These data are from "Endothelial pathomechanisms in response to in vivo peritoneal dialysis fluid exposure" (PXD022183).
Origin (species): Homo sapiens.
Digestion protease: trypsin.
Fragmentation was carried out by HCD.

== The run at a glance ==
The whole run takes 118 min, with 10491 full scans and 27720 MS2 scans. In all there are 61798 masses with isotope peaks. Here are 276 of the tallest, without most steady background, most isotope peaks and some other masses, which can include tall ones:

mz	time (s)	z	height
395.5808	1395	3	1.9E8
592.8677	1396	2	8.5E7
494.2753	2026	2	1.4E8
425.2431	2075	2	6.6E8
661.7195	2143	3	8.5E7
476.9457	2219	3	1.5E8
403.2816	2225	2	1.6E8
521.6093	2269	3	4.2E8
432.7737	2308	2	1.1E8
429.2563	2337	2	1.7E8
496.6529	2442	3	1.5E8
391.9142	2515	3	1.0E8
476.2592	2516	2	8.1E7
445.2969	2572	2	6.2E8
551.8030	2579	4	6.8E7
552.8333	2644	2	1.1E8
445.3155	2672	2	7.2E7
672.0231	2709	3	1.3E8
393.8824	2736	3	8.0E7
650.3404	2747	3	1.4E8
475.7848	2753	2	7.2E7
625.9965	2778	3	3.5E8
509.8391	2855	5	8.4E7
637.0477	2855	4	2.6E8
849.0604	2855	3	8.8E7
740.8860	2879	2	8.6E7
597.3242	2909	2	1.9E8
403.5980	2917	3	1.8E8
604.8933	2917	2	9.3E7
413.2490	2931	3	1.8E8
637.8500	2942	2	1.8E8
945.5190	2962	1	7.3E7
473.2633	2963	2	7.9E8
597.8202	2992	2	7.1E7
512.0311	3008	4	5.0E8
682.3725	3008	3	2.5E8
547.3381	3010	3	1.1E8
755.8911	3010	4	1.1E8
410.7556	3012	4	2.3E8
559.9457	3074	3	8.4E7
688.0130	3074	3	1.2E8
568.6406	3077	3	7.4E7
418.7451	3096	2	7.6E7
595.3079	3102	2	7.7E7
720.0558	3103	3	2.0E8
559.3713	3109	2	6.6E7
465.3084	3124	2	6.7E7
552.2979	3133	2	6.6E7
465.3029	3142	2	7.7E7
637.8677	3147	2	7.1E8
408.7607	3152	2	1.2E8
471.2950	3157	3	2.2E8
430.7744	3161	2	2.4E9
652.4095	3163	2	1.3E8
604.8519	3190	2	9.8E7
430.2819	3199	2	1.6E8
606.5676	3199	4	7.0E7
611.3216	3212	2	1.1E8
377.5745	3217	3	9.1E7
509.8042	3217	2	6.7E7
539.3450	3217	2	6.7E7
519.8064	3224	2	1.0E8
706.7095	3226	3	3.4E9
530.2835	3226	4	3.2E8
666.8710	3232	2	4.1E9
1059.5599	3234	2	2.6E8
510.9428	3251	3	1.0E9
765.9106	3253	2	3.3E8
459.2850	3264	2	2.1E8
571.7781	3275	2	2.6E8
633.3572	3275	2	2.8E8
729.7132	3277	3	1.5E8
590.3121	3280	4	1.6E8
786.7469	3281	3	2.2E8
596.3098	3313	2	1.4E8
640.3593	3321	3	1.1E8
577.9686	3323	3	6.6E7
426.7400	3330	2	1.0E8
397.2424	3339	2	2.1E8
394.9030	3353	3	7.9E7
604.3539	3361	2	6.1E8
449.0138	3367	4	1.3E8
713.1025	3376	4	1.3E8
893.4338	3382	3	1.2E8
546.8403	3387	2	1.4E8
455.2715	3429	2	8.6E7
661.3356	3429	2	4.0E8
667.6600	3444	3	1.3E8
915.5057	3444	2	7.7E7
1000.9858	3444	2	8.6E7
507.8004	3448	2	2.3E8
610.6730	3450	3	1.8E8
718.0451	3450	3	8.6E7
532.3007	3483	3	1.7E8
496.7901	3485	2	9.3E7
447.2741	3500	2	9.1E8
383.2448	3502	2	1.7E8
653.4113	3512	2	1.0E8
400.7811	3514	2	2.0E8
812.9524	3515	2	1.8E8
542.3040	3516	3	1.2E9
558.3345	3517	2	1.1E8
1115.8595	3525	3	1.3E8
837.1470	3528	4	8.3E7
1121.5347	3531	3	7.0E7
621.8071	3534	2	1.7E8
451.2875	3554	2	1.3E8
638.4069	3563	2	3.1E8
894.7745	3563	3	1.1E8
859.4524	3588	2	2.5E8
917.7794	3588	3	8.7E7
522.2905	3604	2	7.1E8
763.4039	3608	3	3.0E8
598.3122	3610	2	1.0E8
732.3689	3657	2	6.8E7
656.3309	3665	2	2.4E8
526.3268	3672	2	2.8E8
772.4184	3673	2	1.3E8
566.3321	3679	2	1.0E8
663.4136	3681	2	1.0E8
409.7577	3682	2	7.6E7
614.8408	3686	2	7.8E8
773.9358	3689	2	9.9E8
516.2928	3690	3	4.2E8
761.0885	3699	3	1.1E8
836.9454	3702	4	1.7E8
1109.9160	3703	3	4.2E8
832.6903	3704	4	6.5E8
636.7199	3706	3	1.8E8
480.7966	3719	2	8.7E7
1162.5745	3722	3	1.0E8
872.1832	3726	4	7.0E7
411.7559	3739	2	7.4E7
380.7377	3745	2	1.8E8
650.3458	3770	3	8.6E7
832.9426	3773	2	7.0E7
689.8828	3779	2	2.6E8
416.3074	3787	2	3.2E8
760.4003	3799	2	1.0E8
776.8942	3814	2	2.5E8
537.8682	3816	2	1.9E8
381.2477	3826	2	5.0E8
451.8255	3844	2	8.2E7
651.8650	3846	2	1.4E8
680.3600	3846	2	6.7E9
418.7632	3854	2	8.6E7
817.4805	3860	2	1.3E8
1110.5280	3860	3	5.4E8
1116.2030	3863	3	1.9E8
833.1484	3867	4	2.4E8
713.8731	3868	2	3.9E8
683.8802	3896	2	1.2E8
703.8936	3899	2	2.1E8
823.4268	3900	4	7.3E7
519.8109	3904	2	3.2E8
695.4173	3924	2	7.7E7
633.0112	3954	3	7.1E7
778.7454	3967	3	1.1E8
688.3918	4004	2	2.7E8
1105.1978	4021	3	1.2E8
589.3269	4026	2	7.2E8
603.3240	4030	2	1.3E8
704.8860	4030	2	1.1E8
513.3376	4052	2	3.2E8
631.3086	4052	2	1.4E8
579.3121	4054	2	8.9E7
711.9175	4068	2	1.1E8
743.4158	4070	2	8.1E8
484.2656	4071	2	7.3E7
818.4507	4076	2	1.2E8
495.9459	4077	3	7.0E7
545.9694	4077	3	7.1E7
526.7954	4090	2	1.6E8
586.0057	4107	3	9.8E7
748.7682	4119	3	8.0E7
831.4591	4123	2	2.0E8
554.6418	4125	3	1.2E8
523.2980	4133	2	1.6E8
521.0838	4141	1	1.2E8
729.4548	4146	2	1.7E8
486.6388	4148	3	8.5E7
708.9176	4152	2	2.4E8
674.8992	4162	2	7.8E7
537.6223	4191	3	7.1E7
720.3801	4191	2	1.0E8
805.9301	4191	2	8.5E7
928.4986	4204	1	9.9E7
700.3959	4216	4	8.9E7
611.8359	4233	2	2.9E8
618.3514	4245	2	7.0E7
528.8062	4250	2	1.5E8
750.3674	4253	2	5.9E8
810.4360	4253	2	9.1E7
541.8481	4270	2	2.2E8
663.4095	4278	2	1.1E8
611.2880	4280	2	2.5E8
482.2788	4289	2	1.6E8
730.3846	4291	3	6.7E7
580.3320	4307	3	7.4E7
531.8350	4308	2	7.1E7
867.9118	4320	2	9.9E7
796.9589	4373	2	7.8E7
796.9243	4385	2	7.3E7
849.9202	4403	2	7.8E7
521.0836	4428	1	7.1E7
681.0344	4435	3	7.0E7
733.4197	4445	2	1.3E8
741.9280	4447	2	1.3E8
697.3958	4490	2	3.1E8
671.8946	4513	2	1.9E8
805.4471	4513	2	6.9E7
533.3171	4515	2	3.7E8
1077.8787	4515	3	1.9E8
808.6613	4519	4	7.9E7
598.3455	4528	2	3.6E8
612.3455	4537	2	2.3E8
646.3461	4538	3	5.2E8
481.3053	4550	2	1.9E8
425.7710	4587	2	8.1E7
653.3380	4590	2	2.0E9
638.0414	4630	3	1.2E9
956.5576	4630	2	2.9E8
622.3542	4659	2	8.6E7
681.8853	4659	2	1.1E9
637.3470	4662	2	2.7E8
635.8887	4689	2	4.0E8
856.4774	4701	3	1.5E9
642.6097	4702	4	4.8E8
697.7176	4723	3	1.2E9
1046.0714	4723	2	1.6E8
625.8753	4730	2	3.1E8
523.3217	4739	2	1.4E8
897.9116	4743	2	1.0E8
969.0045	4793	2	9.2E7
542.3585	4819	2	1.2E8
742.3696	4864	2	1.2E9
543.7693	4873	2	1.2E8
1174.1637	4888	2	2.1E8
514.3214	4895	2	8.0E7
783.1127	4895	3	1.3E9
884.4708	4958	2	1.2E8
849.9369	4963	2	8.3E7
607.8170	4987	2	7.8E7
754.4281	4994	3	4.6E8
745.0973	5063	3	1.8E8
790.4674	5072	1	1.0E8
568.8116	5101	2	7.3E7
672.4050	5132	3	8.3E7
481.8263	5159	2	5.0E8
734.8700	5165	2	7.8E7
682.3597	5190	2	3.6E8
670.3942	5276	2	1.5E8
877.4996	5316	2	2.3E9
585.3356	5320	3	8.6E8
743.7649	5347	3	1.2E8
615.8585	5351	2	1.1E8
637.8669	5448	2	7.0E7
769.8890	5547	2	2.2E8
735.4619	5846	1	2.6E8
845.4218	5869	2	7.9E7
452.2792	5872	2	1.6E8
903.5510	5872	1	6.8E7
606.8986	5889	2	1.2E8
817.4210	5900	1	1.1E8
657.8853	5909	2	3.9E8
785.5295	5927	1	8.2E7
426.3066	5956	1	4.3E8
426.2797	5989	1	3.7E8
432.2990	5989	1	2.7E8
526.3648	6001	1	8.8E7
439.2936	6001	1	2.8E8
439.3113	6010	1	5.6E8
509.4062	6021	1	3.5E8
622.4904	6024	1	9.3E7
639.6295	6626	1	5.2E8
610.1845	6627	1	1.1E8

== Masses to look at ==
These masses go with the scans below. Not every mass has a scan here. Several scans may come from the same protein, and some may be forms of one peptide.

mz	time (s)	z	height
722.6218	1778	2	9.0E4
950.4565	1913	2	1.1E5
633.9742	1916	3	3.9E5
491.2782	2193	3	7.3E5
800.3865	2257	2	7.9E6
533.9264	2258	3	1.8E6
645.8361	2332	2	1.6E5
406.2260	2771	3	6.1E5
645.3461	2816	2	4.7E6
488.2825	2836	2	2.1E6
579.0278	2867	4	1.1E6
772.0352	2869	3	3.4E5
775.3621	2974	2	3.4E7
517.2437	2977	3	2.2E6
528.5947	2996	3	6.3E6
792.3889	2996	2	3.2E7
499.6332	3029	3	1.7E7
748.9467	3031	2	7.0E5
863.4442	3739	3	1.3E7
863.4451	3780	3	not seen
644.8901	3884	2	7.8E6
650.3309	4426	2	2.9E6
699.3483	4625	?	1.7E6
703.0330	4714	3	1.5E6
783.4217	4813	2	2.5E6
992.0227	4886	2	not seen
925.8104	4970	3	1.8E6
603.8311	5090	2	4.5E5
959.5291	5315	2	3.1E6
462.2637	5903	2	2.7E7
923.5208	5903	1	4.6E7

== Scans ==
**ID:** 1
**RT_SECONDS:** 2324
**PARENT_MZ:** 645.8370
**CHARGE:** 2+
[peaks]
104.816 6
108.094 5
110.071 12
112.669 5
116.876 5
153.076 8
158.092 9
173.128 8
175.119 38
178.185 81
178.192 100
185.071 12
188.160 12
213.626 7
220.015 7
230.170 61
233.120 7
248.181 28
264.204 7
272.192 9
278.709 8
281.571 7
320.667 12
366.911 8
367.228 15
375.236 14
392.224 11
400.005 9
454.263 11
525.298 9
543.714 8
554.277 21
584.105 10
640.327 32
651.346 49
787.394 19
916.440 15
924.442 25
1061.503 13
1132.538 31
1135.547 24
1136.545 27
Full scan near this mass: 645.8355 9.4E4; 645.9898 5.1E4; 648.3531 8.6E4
Top hit: [+229.1629]-HSADFETVR (confidence 99%)
Source protein: Actin-related protein 2 (ACTR2, P61160)
Labelled peaks:
immonium H 110.071
y1-NH3 158.092
y1 175.119
intact tag 230.170
b4(2+) 320.667
b1 367.228
y3 375.236
b2 454.263
b3 525.298
b4 640.327
y5 651.346
b5 787.394
b6 916.440
y8 924.442

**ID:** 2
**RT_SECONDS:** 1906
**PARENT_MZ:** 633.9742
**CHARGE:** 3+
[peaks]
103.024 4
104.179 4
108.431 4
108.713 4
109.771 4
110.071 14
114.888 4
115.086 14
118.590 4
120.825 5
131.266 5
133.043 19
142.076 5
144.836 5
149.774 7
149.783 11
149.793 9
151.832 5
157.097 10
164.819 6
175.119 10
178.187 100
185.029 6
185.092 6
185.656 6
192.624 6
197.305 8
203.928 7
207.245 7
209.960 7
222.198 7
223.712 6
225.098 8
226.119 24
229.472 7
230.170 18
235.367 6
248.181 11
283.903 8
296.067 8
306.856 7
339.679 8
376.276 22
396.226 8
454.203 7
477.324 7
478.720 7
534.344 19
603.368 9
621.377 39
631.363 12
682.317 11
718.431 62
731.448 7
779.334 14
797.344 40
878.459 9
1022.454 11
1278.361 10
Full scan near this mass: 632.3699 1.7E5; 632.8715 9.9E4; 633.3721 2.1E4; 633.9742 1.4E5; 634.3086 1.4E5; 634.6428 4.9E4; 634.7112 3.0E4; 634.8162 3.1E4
Top hit: HSQTIDDPQC[+57.0215]PSGTK[+229.1629] (confidence 99%)
Source protein: Collagen alpha-1(IV) chain (COL4A1, P02462)
Labelled peaks:
immonium H 110.071
immonium C(cam) 133.043
b2 225.098
intact tag 230.170
y1 376.276
b4 454.203
y2 477.324
y3 534.344
y4-H2O 603.368
y4 621.377
b6 682.317
y5 718.431
b7-H2O 779.334
b7 797.344
y6 878.459
b9 1022.454

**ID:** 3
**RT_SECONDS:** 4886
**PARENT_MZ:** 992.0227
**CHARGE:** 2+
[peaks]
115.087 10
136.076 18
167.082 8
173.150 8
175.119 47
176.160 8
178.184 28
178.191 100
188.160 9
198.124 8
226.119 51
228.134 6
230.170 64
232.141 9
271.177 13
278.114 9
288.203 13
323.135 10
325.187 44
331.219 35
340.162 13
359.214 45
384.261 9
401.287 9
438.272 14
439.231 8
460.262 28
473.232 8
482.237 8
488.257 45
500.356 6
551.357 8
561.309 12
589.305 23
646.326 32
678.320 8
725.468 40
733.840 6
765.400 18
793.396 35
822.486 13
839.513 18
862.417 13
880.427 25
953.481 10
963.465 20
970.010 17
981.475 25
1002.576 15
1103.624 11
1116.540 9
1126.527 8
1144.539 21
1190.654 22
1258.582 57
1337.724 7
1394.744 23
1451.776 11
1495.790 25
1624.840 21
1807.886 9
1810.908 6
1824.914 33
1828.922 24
Top hit: [+229.1629]-EETGFSTYNPQVIIR (confidence 99%)
Source protein: Laminin subunit alpha-2 (LAMA2, P24043)
Labelled peaks:
immonium Y 136.076
y1 175.119
int PQ-CO 198.124
int PQ 226.119
int QV 228.134
intact tag 230.170
y2-NH3 271.177
int YN 278.114
y2 288.203
int PQV 325.187
a1 331.219
int NPQ 340.162
b1 359.214
y3-NH3 384.261
y3 401.287
int PQVI 438.272
int NPQV 439.231
a2 460.262
b2 488.257
y4 500.356
int PQVII 551.357
a3 561.309
b3 589.305
b4 646.326
y6 725.468
a5 765.400
b5 793.396
y7-NH3 822.486
y7 839.513
b6-H2O 862.417
b6 880.427
a7 953.481
b7-H2O 963.465
b7 981.475
y8 1002.576
y9 1103.624
a8 1116.540
b8-H2O 1126.527
b8 1144.539
y10 1190.654
b9 1258.582
y11 1337.724
y12 1394.744
y13 1495.790
y14 1624.840

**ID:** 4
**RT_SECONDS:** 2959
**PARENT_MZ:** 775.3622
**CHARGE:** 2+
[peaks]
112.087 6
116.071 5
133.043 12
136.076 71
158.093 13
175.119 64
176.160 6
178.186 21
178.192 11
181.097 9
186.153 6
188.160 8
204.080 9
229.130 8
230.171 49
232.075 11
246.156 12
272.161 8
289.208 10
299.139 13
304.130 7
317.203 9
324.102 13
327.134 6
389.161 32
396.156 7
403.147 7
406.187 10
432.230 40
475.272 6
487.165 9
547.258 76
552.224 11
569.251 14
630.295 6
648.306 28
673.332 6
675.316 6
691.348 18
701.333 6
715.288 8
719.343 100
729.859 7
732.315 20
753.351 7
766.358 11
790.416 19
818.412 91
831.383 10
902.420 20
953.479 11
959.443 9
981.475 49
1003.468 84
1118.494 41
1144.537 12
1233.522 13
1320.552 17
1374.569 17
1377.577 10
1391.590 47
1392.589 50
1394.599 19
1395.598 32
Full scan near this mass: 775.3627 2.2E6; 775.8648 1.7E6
Top hit: [+229.1629]-SDDTAVYYC[+57.0215]AR (confidence 99%)
Source protein: Immunoglobulin heavy variable 1-2 (IGHV1-2, P23083) (or a close relative)
Labelled peaks:
immonium R-NH3 112.087
immonium C(cam) 133.043
immonium Y 136.076
y1-NH3 158.093
y1 175.119
int C[+57.0215]A-CO 204.080
y2-NH3 229.130
intact tag 230.171
int C[+57.0215]A 232.075
y2 246.156
int TAV 272.161
a1 289.208
int YY-CO 299.139
b1 317.203
int YC[+57.0215] 324.102
int YY 327.134
y3-NH3 389.161
int DDTA 403.147
y3 406.187
b2 432.230
int YYC[+57.0215] 487.165
b3 547.258
y4-NH3 552.224
y4 569.251
b4-H2O 630.295
b4 648.306
a5 691.348
b5-H2O 701.333
y5-NH3 715.288
b5 719.343
y5 732.315
precursor-H2O(2+) 766.358
a6 790.416
b6 818.412
y6 831.383
y7 902.420
a7 953.479
b7 981.475
y8 1003.468
y9 1118.494
b8 1144.537
y10 1233.522

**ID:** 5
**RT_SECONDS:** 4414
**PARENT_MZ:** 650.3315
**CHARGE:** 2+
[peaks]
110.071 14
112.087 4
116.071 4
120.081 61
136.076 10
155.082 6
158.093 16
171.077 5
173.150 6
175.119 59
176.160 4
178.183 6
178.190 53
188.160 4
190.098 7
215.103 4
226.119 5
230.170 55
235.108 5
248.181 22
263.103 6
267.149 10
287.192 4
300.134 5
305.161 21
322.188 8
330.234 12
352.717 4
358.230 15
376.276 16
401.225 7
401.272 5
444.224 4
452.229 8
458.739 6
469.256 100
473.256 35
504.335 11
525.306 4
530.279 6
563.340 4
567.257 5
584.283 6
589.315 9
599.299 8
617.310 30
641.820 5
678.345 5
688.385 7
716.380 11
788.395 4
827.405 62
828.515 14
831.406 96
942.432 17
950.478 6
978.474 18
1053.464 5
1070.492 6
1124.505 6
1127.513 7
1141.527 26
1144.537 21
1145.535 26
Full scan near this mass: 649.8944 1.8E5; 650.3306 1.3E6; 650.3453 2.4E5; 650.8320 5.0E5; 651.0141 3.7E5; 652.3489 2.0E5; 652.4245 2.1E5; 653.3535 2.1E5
Top hit: [+229.1629]-QDGSVDFFR (confidence 99%)
Source protein: Ficolin-3 (FCN3, O75636)
Labelled peaks:
immonium R-NH3 112.087
immonium F 120.081
y1-NH3 158.093
y1 175.119
int VD 215.103
intact tag 230.170
int DF-CO 235.108
int DF 263.103
y2-NH3 305.161
y2 322.188
a1 330.234
b1 358.230
y3-NH3 452.229
y3 469.256
b2 473.256
b3 530.279
y4-NH3 567.257
y4 584.283
a4 589.315
b4-H2O 599.299
b4 617.310
precursor-NH3(2+) 641.820
a5 688.385
b5 716.380
y7 827.405
b6 831.406
y8 942.432
a7 950.478
b7 978.474

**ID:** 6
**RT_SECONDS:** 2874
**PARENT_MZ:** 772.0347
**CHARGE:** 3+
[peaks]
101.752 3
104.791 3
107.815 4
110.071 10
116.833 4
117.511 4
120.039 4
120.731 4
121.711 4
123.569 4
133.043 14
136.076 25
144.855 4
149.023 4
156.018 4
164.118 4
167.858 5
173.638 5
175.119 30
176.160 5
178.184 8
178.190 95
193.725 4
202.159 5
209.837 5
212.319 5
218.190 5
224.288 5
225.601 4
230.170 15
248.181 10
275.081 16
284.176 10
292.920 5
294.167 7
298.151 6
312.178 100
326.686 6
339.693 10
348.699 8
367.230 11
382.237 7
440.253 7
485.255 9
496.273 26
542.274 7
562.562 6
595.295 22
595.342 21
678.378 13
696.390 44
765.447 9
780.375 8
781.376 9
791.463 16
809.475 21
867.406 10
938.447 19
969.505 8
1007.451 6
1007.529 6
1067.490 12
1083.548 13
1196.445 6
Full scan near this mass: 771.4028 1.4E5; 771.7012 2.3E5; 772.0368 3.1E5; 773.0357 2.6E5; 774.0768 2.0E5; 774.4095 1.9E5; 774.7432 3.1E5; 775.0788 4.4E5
Top hit: [+229.1629]-HEVTIC[+57.0215]NYEASANPADHR with an M+1 precursor (confidence 99%)
Source protein: PITH domain-containing protein 1 (PITHD1, Q9GZP4)
Labelled peaks:
immonium H 110.071
immonium C(cam) 133.043
immonium Y 136.076
y1 175.119
intact tag 230.170
int C[+57.0215]N 275.081
y2-H2O 294.167
y5(2+) 298.151
y2 312.178
b4-H2O(2+) 339.693
b4(2+) 348.699
b1 367.230
b6(2+) 485.255
b2 496.273
b7(2+) 542.274
y5 595.295
b3 595.342
b4-H2O 678.378
b4 696.390
y7 780.375
y7 M+1 781.376
b5-H2O 791.463
b5 809.475
y8 867.406
y9 938.447
b6 969.505
y10 1067.490
b7 1083.548

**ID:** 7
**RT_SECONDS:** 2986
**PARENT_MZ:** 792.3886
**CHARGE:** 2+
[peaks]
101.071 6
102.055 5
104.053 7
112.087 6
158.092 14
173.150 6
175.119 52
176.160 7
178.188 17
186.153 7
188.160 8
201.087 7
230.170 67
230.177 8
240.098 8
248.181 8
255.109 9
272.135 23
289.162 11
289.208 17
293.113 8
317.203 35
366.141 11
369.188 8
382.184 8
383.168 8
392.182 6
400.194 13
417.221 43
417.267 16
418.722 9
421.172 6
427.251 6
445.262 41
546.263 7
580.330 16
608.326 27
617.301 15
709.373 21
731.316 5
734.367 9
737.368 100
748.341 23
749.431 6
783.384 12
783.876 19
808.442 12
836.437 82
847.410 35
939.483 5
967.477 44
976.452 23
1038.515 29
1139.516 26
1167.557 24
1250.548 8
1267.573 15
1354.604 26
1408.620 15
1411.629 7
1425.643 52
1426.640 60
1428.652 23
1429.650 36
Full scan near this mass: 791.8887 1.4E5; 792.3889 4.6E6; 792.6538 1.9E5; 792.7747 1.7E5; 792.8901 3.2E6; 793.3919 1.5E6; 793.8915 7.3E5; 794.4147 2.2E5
Top hit: [+229.1629]-SQYEVMAEQNR (confidence 99%)
Source protein: Keratin, type I cytoskeletal 19 (KRT19, P08727) (or a close relative)
Labelled peaks:
immonium Q 101.071
immonium E 102.055
immonium M 104.053
immonium R-NH3 112.087
y1-NH3 158.092
y1 175.119
int AE 201.087
intact tag 230.170
y2-NH3 272.135
y2 289.162
a1 289.208
int YE 293.113
b1 317.203
int YEV 392.182
y3-NH3 400.194
y3 417.221
a2 417.267
int QYE 421.172
b2-H2O 427.251
b2 445.262
y4 546.263
a3 580.330
b3 608.326
y5 617.301
a4 709.373
y6-NH3 731.316
b4 737.368
y6 748.341
precursor-H2O(2+) 783.384
precursor-NH3(2+) 783.876
a5 808.442
b5 836.437
y7 847.410
a6 939.483
b6 967.477
y8 976.452
b7 1038.515
y9 1139.516
b8 1167.557
y10-NH3 1250.548
y10 1267.573

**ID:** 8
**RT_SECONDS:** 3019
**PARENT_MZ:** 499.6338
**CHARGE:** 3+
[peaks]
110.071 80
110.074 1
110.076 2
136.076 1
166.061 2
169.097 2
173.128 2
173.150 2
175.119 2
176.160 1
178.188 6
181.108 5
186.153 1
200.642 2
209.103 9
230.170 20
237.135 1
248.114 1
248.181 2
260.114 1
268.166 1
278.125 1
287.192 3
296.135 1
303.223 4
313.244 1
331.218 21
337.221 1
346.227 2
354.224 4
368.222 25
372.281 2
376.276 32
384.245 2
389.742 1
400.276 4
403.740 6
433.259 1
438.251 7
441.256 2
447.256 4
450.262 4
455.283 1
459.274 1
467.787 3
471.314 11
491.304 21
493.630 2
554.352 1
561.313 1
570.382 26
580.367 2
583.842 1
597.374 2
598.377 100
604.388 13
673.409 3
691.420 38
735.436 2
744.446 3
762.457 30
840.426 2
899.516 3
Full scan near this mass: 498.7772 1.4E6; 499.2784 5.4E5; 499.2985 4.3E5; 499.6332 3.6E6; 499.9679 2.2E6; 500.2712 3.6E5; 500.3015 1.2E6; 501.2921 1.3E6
Top hit: [+229.1629]-TPAVHASLDK[+229.1629] (confidence 99%)
Source protein: Hemoglobin subunit alpha (HBA1, P69905) (or a close relative)
Labelled peaks:
immonium H 110.071
int PA 169.097
int HA-CO 181.108
int HA 209.103
intact tag 230.170
int VH 237.135
int PAV 268.166
int HAS-H2O 278.125
int HAS 296.135
a1 303.223
b1 331.218
b5(2+) 368.222
y1 376.276
a2 400.276
b6(2+) 403.740
b7-H2O(2+) 438.251
y6-H2O(2+) 441.256
b7(2+) 447.256
y6(2+) 450.262
a3 471.314
y2 491.304
precursor-H2O(3+) 493.630
b9(2+) 561.313
a4 570.382
b4-H2O 580.367
y9(2+) 583.842
b4 598.377
y3 604.388
y4-H2O 673.409
y4 691.420
b5 735.436
y5-H2O 744.446
y5 762.457
y6 899.516

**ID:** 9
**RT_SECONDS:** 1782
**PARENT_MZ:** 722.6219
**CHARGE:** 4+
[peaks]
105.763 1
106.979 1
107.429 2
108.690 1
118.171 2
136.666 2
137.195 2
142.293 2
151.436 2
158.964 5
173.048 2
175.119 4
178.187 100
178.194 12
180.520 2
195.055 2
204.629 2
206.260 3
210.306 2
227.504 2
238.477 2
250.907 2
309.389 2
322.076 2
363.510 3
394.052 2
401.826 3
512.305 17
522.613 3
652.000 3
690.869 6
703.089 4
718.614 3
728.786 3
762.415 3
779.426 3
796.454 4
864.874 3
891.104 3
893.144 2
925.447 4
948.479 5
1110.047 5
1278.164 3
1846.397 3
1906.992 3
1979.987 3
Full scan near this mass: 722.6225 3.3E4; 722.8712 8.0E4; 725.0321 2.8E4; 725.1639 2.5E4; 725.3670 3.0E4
Top hit: unknown

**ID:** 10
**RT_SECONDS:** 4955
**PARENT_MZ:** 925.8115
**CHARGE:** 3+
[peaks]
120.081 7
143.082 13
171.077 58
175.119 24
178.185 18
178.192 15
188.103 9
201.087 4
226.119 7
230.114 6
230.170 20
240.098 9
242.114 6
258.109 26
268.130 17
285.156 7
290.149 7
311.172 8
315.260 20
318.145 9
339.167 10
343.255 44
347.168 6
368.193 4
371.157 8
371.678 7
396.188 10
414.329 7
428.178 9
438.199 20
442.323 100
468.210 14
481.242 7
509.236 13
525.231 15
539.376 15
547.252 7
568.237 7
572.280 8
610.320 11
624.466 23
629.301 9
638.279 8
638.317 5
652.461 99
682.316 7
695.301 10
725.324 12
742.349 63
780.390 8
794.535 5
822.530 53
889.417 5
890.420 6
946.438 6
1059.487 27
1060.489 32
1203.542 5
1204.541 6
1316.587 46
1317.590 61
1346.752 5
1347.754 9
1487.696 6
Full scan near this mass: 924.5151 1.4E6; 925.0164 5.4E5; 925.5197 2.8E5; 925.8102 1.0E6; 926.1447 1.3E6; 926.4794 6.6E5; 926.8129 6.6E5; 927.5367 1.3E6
Top hit: [+229.1629]-IVPLP[+15.9949]GPP[+15.9949]GAEGLP[+15.9949]GSP[+15.9949]GFP[+15.9949]GPQGDR (confidence 70%)
Source protein: Collagen alpha-1(IV) chain (COL4A1, P02462), if the peptide is right
Labelled peaks:
immonium F 120.081
int P[+15.9949]G-CO 143.082
int P[+15.9949]G 171.077
y1 175.119
int AE 201.087
int PQ 226.119
intact tag 230.170
int GAE-H2O 240.098
int P[+15.9949]GA 242.114
int GAE 258.109
int P[+15.9949]GP 268.130
y2 290.149
a1 315.260
int P[+15.9949]GF 318.145
int PP[+15.9949]GA 339.167
b1 343.255
y3 347.168
int P[+15.9949]GAE 371.157
y7(2+) 371.678
int P[+15.9949]GPQ 396.188
a2 414.329
int P[+15.9949]GAEG 428.178
int P[+15.9949]GPP[+15.9949]G 438.199
b2 442.323
int PP[+15.9949]GAE 468.210
int P[+15.9949]GPP[+15.9949]GA 509.236
int PP[+15.9949]GAEG 525.231
b3 539.376
int P[+15.9949]GPQGD 568.237
y5 572.280
a4 624.466
y6 629.301
b4 652.461
y7-NH3 725.324
y7 742.349
a6 794.535
b6 822.530
y8 889.417
y9 946.438
y10 1059.487
y10 M+1 1060.489
y12 1203.542
y12 M+1 1204.541
y13 1316.587
y13 M+1 1317.590
b12 1346.752

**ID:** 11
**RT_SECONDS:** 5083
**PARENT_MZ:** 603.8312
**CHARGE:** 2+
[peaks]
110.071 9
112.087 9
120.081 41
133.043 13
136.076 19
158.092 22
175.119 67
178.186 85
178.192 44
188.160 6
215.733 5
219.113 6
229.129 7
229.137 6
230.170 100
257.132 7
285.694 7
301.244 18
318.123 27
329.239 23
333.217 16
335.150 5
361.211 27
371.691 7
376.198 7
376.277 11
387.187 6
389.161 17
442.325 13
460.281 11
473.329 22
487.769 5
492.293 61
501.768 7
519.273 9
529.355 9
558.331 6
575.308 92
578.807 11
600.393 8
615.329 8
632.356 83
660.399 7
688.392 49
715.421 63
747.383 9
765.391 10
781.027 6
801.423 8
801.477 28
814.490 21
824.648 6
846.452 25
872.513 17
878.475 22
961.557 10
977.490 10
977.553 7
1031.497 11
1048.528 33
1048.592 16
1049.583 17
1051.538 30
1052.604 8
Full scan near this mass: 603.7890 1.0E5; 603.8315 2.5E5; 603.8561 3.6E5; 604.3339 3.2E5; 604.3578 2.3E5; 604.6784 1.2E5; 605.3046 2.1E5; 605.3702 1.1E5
Top hit: [+229.1629]-MVDILAC[+57.0215]R (confidence 99%)
Source protein: Huntingtin (HTT, P42858)
Labelled peaks:
immonium R-NH3 112.087
immonium C(cam) 133.043
y1-NH3 158.092
y1 175.119
intact tag 230.170
y2-NH3 318.123
a1 333.217
y2 335.150
b1 361.211
y3-NH3 389.161
b2 460.281
y4 519.273
b3 575.308
y5-NH3 615.329
y5 632.356
a4 660.399
b4 688.392
y6 747.383
b5 801.477
y7 846.452
b6 872.513

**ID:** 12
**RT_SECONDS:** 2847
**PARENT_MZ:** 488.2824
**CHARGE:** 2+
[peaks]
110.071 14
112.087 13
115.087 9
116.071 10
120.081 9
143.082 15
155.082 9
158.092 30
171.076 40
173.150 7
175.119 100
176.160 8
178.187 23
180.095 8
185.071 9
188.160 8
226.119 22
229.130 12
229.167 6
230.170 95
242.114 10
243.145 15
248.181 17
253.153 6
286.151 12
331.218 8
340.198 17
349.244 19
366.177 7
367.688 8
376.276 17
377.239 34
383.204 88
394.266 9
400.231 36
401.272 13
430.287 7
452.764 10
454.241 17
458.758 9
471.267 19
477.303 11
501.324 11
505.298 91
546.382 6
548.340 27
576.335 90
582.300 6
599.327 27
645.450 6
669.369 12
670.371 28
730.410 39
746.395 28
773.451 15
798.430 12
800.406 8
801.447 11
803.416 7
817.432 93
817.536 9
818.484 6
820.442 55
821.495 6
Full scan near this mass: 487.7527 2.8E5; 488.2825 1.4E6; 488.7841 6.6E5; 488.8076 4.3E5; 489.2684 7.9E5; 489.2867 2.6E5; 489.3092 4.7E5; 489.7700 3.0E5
Top hit: [+229.1629]-FQAPGAR (confidence 98%)
Source protein: Aldehyde dehydrogenase family 16 member A1 (ALDH16A1, Q8IZ83)
Labelled peaks:
immonium R-NH3 112.087
immonium F 120.081
int PG 155.082
y1-NH3 158.092
y1 175.119
int APG 226.119
y2-NH3 229.130
intact tag 230.170
y3-NH3 286.151
a1 349.244
b1 377.239
y4-NH3 383.204
y4 400.231
y5-NH3 454.241
y5 471.267
a2 477.303
b2 505.298
a3 548.340
b3 576.335
y6-NH3 582.300
y6 599.327
b5 730.410
a6 773.451
b6 801.447

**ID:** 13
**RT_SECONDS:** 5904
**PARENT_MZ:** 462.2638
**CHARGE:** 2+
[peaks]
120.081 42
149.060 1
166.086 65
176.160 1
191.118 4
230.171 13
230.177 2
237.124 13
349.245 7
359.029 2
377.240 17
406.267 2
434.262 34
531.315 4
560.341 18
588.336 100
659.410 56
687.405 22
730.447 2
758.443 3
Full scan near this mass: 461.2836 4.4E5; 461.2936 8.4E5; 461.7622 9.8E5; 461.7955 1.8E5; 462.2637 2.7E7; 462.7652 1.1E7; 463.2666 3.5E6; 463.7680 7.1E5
Top hit: [+229.1629]-FGPGVAF (confidence 99%)
Source protein: Keratin, type I cytoskeletal 19 (KRT19, P08727) (or a close relative)
Labelled peaks:
immonium F 120.081
y1 166.086
intact tag 230.171
y2 237.124
a1 349.245
b1 377.240
a2 406.267
b2 434.262
b3 531.315
a4 560.341
b4 588.336
a5 659.410
b5 687.405
a6 730.447
b6 758.443

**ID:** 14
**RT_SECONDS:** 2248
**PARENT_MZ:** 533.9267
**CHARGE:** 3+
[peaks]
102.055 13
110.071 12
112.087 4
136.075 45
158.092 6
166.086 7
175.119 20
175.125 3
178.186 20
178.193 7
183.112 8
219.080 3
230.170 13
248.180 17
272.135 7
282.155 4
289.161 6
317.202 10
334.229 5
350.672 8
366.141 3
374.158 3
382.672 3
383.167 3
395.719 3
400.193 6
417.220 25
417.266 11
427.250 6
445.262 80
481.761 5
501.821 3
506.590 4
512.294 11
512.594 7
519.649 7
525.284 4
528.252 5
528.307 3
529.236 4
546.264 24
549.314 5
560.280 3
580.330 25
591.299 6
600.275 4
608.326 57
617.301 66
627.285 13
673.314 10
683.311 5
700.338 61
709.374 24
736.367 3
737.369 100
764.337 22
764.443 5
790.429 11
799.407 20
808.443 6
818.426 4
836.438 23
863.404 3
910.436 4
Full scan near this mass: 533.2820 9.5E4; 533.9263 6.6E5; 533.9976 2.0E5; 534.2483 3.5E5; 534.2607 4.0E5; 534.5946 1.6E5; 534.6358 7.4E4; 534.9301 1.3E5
Against scan 7, this peptide measures about 16.00 Da heavier. Recurring here: that scan's b3, b4, b5, y1, y2, y3, y4 and y5. Moved by the same mass: scan 7's y6 to 764.337, y7 to 863.404.
Top hit: [+229.1629]-SQYEVM[+15.9949]AEQNR (confidence 99%)
Source protein: Keratin, type I cytoskeletal 19 (KRT19, P08727) (or a close relative)
Labelled peaks:
immonium E 102.055
immonium R-NH3 112.087
immonium Y 136.075
y1-NH3 158.092
y1 175.119
int M[+15.9949]A 219.080
intact tag 230.170
y2-NH3 272.135
y2 289.161
b1 317.202
y6-CH4SO(2+) 350.672
y6-NH3(2+) 374.158
y6(2+) 382.672
y3-NH3 400.193
y3 417.220
a2 417.266
b2-H2O 427.250
b2 445.262
precursor-CH4SO(3+) 512.594
precursor-NH3(3+) 528.252
y4-NH3 529.236
y4 546.264
a3 580.330
b3-NH3 591.299
y5-NH3 600.275
b3 608.326
y5 617.301
y6-CH4SO 700.338
a4 709.374
b4 737.369
y6 764.337
y7-CH4SO 799.407
a5 808.443
b5-H2O 818.426
b5 836.438
y7 863.404

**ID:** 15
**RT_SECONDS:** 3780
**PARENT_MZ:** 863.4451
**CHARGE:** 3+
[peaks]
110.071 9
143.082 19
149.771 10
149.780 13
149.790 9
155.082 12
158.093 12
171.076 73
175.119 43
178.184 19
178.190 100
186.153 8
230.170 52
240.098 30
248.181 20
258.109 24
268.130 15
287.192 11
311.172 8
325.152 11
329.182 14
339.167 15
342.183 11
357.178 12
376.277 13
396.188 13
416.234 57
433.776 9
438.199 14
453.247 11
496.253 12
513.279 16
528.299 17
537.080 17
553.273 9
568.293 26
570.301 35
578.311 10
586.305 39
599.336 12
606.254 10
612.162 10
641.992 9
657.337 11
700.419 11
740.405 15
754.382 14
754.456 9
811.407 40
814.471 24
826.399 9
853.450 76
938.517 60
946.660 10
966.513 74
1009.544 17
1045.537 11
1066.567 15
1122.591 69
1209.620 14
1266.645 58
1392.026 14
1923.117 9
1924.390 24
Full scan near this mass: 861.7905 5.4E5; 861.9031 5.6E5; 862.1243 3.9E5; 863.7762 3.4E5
Top hit: [+229.1629]-GEP[+15.9949]GPP[+15.9949]GLP[+15.9949]GSVGSP[+15.9949]GVP[+15.9949]GIGPP[+15.9949]GAR (confidence 35%)
Source protein: Collagen alpha-1(IV) chain (COL4A1, P02462), if the peptide is right
Labelled peaks:
y1-NH3 158.093
y1 175.119
intact tag 230.170
int P[+15.9949]GS-H2O 240.098
int P[+15.9949]GS 258.109
int P[+15.9949]GP 268.130
b1 287.192
int GPP[+15.9949]G 325.152
int PP[+15.9949]GA 339.167
int P[+15.9949]GSV 357.178
b2 416.234
int P[+15.9949]GPP[+15.9949]G 438.199
y5-NH3 496.253
y5 513.279
y6-NH3 553.273
b4-H2O 568.293
y6 570.301
b4 586.305
y8 740.405
y9 853.450
a8 938.517
b8 966.513
y11 1009.544
y12 1122.591
y13 1209.620
y14 1266.645

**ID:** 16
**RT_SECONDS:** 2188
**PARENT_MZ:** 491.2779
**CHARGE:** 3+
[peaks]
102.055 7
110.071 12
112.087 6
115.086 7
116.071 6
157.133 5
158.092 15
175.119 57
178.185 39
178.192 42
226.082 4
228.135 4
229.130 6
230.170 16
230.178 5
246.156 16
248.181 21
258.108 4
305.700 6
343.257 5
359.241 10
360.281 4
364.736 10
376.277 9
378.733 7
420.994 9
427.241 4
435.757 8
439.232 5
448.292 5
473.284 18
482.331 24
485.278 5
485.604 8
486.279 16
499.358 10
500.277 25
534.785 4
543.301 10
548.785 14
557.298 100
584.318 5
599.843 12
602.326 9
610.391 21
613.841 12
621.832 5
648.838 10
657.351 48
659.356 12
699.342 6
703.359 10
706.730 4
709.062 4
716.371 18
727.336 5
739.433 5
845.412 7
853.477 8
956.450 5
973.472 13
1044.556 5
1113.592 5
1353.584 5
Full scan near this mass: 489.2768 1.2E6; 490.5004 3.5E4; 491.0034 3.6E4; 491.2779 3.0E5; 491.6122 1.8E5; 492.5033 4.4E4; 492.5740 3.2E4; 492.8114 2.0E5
Top hit: [+229.1629]-LRQENENLAR (confidence 99%)
Source protein: Myocilin (MYOC, Q99972)
Labelled peaks:
immonium E 102.055
immonium R-NH3 112.087
y1-NH3 158.092
y1 175.119
int NL 228.135
y2-NH3 229.130
intact tag 230.170
y2 246.156
int QE 258.108
b3-NH3(2+) 305.700
b1 343.257
y3 359.241
b4(2+) 378.733
b5-NH3(2+) 427.241
b5(2+) 435.757
y4 473.284
b2-NH3 482.331
precursor-H2O(3+) 485.278
precursor-NH3(3+) 485.604
b2 499.358
b6(2+) 500.277
b7-NH3(2+) 548.785
b7(2+) 557.298
y5-H2O 584.318
y5 602.326
b3-NH3 610.391
b8(2+) 613.841
y6-NH3 699.342
y6 716.371
b4-NH3 739.433
y7 845.412
b5-NH3 853.477
y8-NH3 956.450
y8 973.472
b7 1113.592

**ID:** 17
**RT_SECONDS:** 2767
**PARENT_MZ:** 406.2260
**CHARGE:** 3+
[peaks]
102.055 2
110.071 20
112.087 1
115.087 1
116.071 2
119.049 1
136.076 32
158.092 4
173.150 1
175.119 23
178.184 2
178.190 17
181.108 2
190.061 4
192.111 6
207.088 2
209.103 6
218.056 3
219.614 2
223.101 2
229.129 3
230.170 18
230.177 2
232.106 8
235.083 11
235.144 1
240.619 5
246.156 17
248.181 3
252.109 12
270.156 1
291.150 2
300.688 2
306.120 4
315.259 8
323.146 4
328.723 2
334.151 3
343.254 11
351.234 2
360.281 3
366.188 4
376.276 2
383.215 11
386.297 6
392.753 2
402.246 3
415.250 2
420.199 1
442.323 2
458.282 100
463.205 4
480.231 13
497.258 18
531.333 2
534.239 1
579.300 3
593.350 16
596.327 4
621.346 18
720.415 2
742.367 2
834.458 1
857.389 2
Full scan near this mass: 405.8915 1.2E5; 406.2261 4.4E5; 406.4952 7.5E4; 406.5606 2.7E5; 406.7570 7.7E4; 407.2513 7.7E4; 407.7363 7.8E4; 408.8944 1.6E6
Top hit: [+229.1629]-LDYVNHAR (confidence 99%)
Source protein: Snurportin-1 (SNUPN, O95149)
Labelled peaks:
immonium H 110.071
immonium R-NH3 112.087
immonium Y 136.076
y1-NH3 158.092
y1 175.119
int HA-CO 181.108
y3(2+) 192.111
int HA 209.103
y2-NH3 229.129
intact tag 230.170
y4-NH3(2+) 240.619
y2 246.156
int NH 252.109
a1 315.259
int NHA 323.146
b1 343.254
y3-NH3 366.188
y3 383.215
b2 458.282
y4-NH3 480.231
y4 497.258
y5-NH3 579.300
a3 593.350
y5 596.327
b3 621.346
b4 720.415
y6-NH3 742.367
b5 834.458
y7-NH3 857.389

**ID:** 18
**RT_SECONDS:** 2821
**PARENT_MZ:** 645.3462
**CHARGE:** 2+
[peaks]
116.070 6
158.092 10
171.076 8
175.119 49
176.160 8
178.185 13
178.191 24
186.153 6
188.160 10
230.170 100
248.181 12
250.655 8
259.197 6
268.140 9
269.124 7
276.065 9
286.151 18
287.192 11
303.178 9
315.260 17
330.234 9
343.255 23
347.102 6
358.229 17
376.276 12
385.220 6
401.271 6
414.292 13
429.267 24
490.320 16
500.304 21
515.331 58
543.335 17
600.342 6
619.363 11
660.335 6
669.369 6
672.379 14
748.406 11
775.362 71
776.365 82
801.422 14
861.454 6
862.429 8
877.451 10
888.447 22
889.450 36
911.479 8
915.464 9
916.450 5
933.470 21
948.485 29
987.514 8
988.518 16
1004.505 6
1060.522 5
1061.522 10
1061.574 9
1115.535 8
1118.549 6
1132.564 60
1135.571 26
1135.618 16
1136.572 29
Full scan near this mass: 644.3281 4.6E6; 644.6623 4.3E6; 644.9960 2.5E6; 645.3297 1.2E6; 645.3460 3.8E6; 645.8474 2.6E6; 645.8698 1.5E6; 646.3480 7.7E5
Top hit: [+229.1629]-GAAAC[+57.0215]DLVQR (confidence 99%)
Source protein: Aldehyde dehydrogenase family 16 member A1 (ALDH16A1, Q8IZ83)
Labelled peaks:
y1-NH3 158.092
y1 175.119
intact tag 230.170
a1 259.197
y2-NH3 286.151
b1 287.192
y2 303.178
a2 330.234
int AC[+57.0215]D 347.102
b2 358.229
y3-NH3 385.220
a3 401.271
b3 429.267
b4 500.304
y4 515.331
b5 660.335
b6 775.362
b7 888.447
b8 987.514
Likely interfering peptide: [+229.1629]-LAEEENK[+229.1629], charge 2, m/z 645.87; its peaks: y1 376.276, b2 414.292, y2 490.320, b3 543.335, y3 619.363, b4 672.379, y4 748.406, b5 801.422, y5 877.451, b6 915.464, y6 948.485

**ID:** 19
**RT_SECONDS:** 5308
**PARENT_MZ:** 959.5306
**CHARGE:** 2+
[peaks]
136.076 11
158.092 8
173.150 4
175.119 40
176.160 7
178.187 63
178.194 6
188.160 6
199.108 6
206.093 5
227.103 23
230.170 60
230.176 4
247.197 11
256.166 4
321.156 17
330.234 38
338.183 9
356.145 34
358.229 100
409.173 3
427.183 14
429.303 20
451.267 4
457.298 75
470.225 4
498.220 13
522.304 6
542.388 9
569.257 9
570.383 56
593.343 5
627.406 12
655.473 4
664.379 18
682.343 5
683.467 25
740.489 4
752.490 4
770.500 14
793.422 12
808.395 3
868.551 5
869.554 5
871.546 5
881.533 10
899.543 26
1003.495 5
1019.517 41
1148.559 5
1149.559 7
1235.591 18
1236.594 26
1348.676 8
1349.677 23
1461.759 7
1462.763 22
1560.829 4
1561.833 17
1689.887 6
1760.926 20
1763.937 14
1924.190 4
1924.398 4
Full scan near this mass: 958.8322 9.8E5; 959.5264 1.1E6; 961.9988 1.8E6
Top hit: [+229.1629]-QVLLSEPEEAAALYR (confidence 99%)
Source protein: Acylamino-acid-releasing enzyme (APEH, P13798)
Labelled peaks:
immonium Y 136.076
y1-NH3 158.092
y1 175.119
int EP-CO 199.108
int EP 227.103
intact tag 230.170
int AAL 256.166
y2-NH3 321.156
a1 330.234
y2 338.183
int EPE 356.145
b1 358.229
int PEEA 427.183
a2 429.303
y3 451.267
b2 457.298
int PEEAA 498.220
y4 522.304
a3 542.388
int PEEAAA 569.257
b3 570.383
y5 593.343
a4 655.473
y6 664.379
b4 683.467
b5-H2O 752.490
b5 770.500
y7 793.422
a6 871.546
b6-H2O 881.533
b6 899.543
y9 1019.517
y10 1148.559
y10 M+1 1149.559
y11 1235.591
y11 M+1 1236.594
y12 1348.676
y13 1461.759
y14 1560.829

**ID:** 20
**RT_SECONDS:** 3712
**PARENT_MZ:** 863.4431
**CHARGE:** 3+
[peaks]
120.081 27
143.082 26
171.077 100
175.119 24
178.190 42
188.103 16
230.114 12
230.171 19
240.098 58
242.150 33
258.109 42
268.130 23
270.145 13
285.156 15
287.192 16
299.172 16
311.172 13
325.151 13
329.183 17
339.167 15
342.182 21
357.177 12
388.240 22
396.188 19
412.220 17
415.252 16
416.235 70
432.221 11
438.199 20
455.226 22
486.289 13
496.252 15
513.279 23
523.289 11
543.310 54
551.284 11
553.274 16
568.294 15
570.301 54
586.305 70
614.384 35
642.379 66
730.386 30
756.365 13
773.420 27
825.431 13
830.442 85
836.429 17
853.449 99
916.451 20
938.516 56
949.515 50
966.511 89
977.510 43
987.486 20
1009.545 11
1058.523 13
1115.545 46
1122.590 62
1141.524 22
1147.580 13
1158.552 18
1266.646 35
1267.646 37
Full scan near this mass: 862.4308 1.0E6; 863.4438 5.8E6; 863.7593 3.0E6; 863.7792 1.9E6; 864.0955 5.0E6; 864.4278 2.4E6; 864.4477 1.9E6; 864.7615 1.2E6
Top hit: [+229.1629]-GEP[+15.9949]GPP[+15.9949]GLP[+15.9949]GSVGSP[+15.9949]GVP[+15.9949]GIGPP[+15.9949]GAR (confidence 35%)
Source protein: Collagen alpha-1(IV) chain (COL4A1, P02462), if the peptide is right
Labelled peaks:
y1 175.119
intact tag 230.171
int P[+15.9949]GS-H2O 240.098
int P[+15.9949]GS 258.109
int P[+15.9949]GP 268.130
int P[+15.9949]GV 270.145
b1 287.192
int GPP[+15.9949]G 325.151
int PP[+15.9949]GA 339.167
int P[+15.9949]GSV 357.177
a2 388.240
b2 416.235
int P[+15.9949]GPP[+15.9949]G 438.199
y5-NH3 496.252
y5 513.279
int P[+15.9949]GPP[+15.9949]GL 551.284
y6-NH3 553.274
b4-H2O 568.294
y6 570.301
b4 586.305
y9-NH3 836.429
y9 853.449
a8 938.516
b8 966.511
y11 1009.545
y12 1122.590
y14 1266.646
y14 M+1 1267.646

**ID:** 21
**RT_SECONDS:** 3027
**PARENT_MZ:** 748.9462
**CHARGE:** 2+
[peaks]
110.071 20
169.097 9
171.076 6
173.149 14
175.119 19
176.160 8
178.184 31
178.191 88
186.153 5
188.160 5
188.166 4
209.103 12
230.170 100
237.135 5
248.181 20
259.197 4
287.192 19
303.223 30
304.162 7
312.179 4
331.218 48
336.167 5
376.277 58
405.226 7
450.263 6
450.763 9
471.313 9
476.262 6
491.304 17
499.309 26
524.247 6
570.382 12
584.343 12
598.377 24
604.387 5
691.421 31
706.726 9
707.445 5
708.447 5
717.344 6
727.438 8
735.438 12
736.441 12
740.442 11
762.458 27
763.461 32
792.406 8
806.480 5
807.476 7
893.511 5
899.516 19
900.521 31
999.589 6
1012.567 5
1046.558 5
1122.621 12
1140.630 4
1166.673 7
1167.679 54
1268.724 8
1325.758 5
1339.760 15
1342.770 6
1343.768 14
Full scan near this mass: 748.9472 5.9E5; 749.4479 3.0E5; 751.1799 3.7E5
Same neutral mass as scan 8, in a different charge state and at about the same time. Recurring here: scan 8's b5, y1, y2, y3, y4, y5, y6 and y6(2+).
Top hit: [+229.1629]-TPAVHASLDK[+229.1629] (confidence 99%)
Source protein: Hemoglobin subunit alpha (HBA1, P69905) (or a close relative)
Labelled peaks:
immonium H 110.071
intact tag 230.170
a1 303.223
b1 331.218
y1 376.277
int PAVH 405.226
y6(2+) 450.263
a3 471.313
int PAVHA 476.262
y2 491.304
b3 499.309
a4 570.382
b4 598.377
y3 604.387
y4 691.421
a5 707.445
b5 735.438
y5 762.458
b6 806.480
b7 893.511
y6 899.516
y9 1166.673

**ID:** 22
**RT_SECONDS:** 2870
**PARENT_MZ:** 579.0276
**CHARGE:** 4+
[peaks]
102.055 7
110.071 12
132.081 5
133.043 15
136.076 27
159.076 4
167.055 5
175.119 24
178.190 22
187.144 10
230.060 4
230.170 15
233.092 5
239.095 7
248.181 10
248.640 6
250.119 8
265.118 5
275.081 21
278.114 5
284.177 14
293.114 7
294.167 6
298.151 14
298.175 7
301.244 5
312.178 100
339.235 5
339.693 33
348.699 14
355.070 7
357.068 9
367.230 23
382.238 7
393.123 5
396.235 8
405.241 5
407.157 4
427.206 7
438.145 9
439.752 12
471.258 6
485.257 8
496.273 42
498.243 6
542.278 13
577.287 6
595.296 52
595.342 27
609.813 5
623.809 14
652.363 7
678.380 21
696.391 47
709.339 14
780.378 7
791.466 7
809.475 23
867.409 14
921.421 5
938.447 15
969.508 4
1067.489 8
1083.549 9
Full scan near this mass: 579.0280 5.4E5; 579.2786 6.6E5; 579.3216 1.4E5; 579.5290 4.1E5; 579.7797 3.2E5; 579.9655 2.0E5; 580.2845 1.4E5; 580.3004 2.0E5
Top hit: [+229.1629]-HEVTIC[+57.0215]NYEASANPADHR (confidence 99%)
Source protein: PITH domain-containing protein 1 (PITHD1, Q9GZP4)
Labelled peaks:
immonium E 102.055
immonium H 110.071
immonium C(cam) 133.043
immonium Y 136.076
int AS 159.076
y1 175.119
intact tag 230.170
b2(2+) 248.640
int NY-CO 250.119
int YE-CO 265.118
int C[+57.0215]N 275.081
int NY 278.114
int YE 293.114
y2-H2O 294.167
y5(2+) 298.151
b3(2+) 298.175
y2 312.178
a1 339.235
b4-H2O(2+) 339.693
b4(2+) 348.699
b1 367.230
b5-H2O(2+) 396.235
b5(2+) 405.241
int NYE 407.157
y3 427.206
int C[+57.0215]NY 438.145
b6(2+) 485.257
b2 496.273
y4 498.243
b7(2+) 542.278
y5-H2O 577.287
y5 595.296
b3 595.342
b8(2+) 623.809
b4-H2O 678.380
b4 696.391
y6 709.339
y7 780.378
b5-H2O 791.466
b5 809.475
y8 867.409
y9-NH3 921.421
y9 938.447
b6 969.508
y10 1067.489
b7 1083.549

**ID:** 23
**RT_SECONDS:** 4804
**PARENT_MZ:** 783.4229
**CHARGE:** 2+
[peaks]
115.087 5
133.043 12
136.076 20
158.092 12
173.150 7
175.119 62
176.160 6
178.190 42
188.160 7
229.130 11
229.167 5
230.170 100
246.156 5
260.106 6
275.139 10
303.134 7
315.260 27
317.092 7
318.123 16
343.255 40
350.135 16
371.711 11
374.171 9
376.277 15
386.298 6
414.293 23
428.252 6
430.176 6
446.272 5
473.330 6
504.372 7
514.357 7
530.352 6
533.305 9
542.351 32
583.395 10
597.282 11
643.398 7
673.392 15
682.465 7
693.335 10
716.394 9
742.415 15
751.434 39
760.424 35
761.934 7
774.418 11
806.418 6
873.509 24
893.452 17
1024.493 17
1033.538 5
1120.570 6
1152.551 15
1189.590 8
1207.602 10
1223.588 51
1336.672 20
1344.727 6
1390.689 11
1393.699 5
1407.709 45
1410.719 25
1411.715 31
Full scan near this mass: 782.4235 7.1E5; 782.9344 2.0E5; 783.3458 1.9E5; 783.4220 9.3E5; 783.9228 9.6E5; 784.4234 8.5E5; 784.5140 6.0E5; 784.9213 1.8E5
Top hit: [+229.1629]-LAQMSIC[+57.0215]SSLAR (confidence 99%)
Source protein: 3'(2'),5'-bisphosphate nucleotidase 1 (BPNT1, O95861)
Labelled peaks:
immonium C(cam) 133.043
y1-NH3 158.092
y1 175.119
y2-NH3 229.130
intact tag 230.170
y2 246.156
int QM 260.106
a1 315.260
b1 343.255
a2 386.298
b2 414.293
y4 446.272
a3 514.357
y5 533.305
b3 542.351
b4 673.392
y6 693.335
b5-H2O 742.415
b5 760.424
precursor-H2O(2+) 774.418
y7 806.418
b6 873.509
y8 893.452
y9 1024.493
b7 1033.538
b8 1120.570
y10 1152.551
b9-H2O 1189.590
b9 1207.602
y11 1223.588

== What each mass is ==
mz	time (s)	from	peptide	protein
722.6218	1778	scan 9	unknown	-
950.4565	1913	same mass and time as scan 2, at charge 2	HSQTIDDPQC[+57.0215]PSGTK[+229.1629]	COL4A1
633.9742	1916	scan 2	HSQTIDDPQC[+57.0215]PSGTK[+229.1629]	COL4A1
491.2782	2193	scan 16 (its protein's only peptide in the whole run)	[+229.1629]-LRQENENLAR	MYOC (rests on one peptide)
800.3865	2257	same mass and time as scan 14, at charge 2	[+229.1629]-SQYEVM[+15.9949]AEQNR	KRT19 (or a close relative)
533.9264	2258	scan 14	[+229.1629]-SQYEVM[+15.9949]AEQNR	KRT19 (or a close relative)
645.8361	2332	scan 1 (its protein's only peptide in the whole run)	[+229.1629]-HSADFETVR	ACTR2 (rests on one peptide)
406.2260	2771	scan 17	[+229.1629]-LDYVNHAR	SNUPN
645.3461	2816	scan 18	[+229.1629]-GAAAC[+57.0215]DLVQR	ALDH16A1
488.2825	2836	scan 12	[+229.1629]-FQAPGAR	ALDH16A1
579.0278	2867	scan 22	[+229.1629]-HEVTIC[+57.0215]NYEASANPADHR	PITHD1
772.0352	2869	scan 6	[+229.1629]-HEVTIC[+57.0215]NYEASANPADHR with an M+1 precursor	PITHD1
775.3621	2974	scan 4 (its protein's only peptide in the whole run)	[+229.1629]-SDDTAVYYC[+57.0215]AR	IGHV1-2 (or a close relative) (rests on one peptide)
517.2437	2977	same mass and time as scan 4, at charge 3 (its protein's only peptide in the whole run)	[+229.1629]-SDDTAVYYC[+57.0215]AR	IGHV1-2 (or a close relative) (rests on one peptide)
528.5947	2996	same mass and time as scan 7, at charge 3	[+229.1629]-SQYEVMAEQNR	KRT19 (or a close relative)
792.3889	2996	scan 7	[+229.1629]-SQYEVMAEQNR	KRT19 (or a close relative)
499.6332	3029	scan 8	[+229.1629]-TPAVHASLDK[+229.1629]	HBA1 (or a close relative)
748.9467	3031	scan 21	[+229.1629]-TPAVHASLDK[+229.1629]	HBA1 (or a close relative)
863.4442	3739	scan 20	[+229.1629]-GEP[+15.9949]GPP[+15.9949]GLP[+15.9949]GSVGSP[+15.9949]GVP[+15.9949]GIGPP[+15.9949]GAR (only a guess)	COL4A1, if the peptide is right
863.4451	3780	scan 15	[+229.1629]-GEP[+15.9949]GPP[+15.9949]GLP[+15.9949]GSVGSP[+15.9949]GVP[+15.9949]GIGPP[+15.9949]GAR (only a guess)	COL4A1, if the peptide is right
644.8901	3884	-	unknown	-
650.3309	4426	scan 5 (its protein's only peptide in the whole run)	[+229.1629]-QDGSVDFFR	FCN3 (rests on one peptide)
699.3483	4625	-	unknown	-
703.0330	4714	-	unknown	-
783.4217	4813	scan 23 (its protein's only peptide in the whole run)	[+229.1629]-LAQMSIC[+57.0215]SSLAR	BPNT1 (rests on one peptide)
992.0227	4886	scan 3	[+229.1629]-EETGFSTYNPQVIIR	LAMA2
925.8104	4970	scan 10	[+229.1629]-IVPLP[+15.9949]GPP[+15.9949]GAEGLP[+15.9949]GSP[+15.9949]GFP[+15.9949]GPQGDR (uncertain)	COL4A1, if the peptide is right
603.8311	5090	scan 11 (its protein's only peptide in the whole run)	[+229.1629]-MVDILAC[+57.0215]R	HTT (rests on one peptide)
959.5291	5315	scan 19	[+229.1629]-QVLLSEPEEAAALYR	APEH
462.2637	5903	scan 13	[+229.1629]-FGPGVAF	KRT19 (or a close relative)
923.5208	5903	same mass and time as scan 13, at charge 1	[+229.1629]-FGPGVAF	KRT19 (or a close relative)

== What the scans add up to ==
- Scans 7, 13 and 14: 2 peptides of Keratin, type I cytoskeletal 19 (KRT19, P08727). These scans cover residues 25-31 and 254-264 of its 400 residues.
- Scans 12 and 18: 2 peptides of Aldehyde dehydrogenase family 16 member A1 (ALDH16A1, Q8IZ83). These scans cover residues 346-355 and 536-542 of its 802 residues.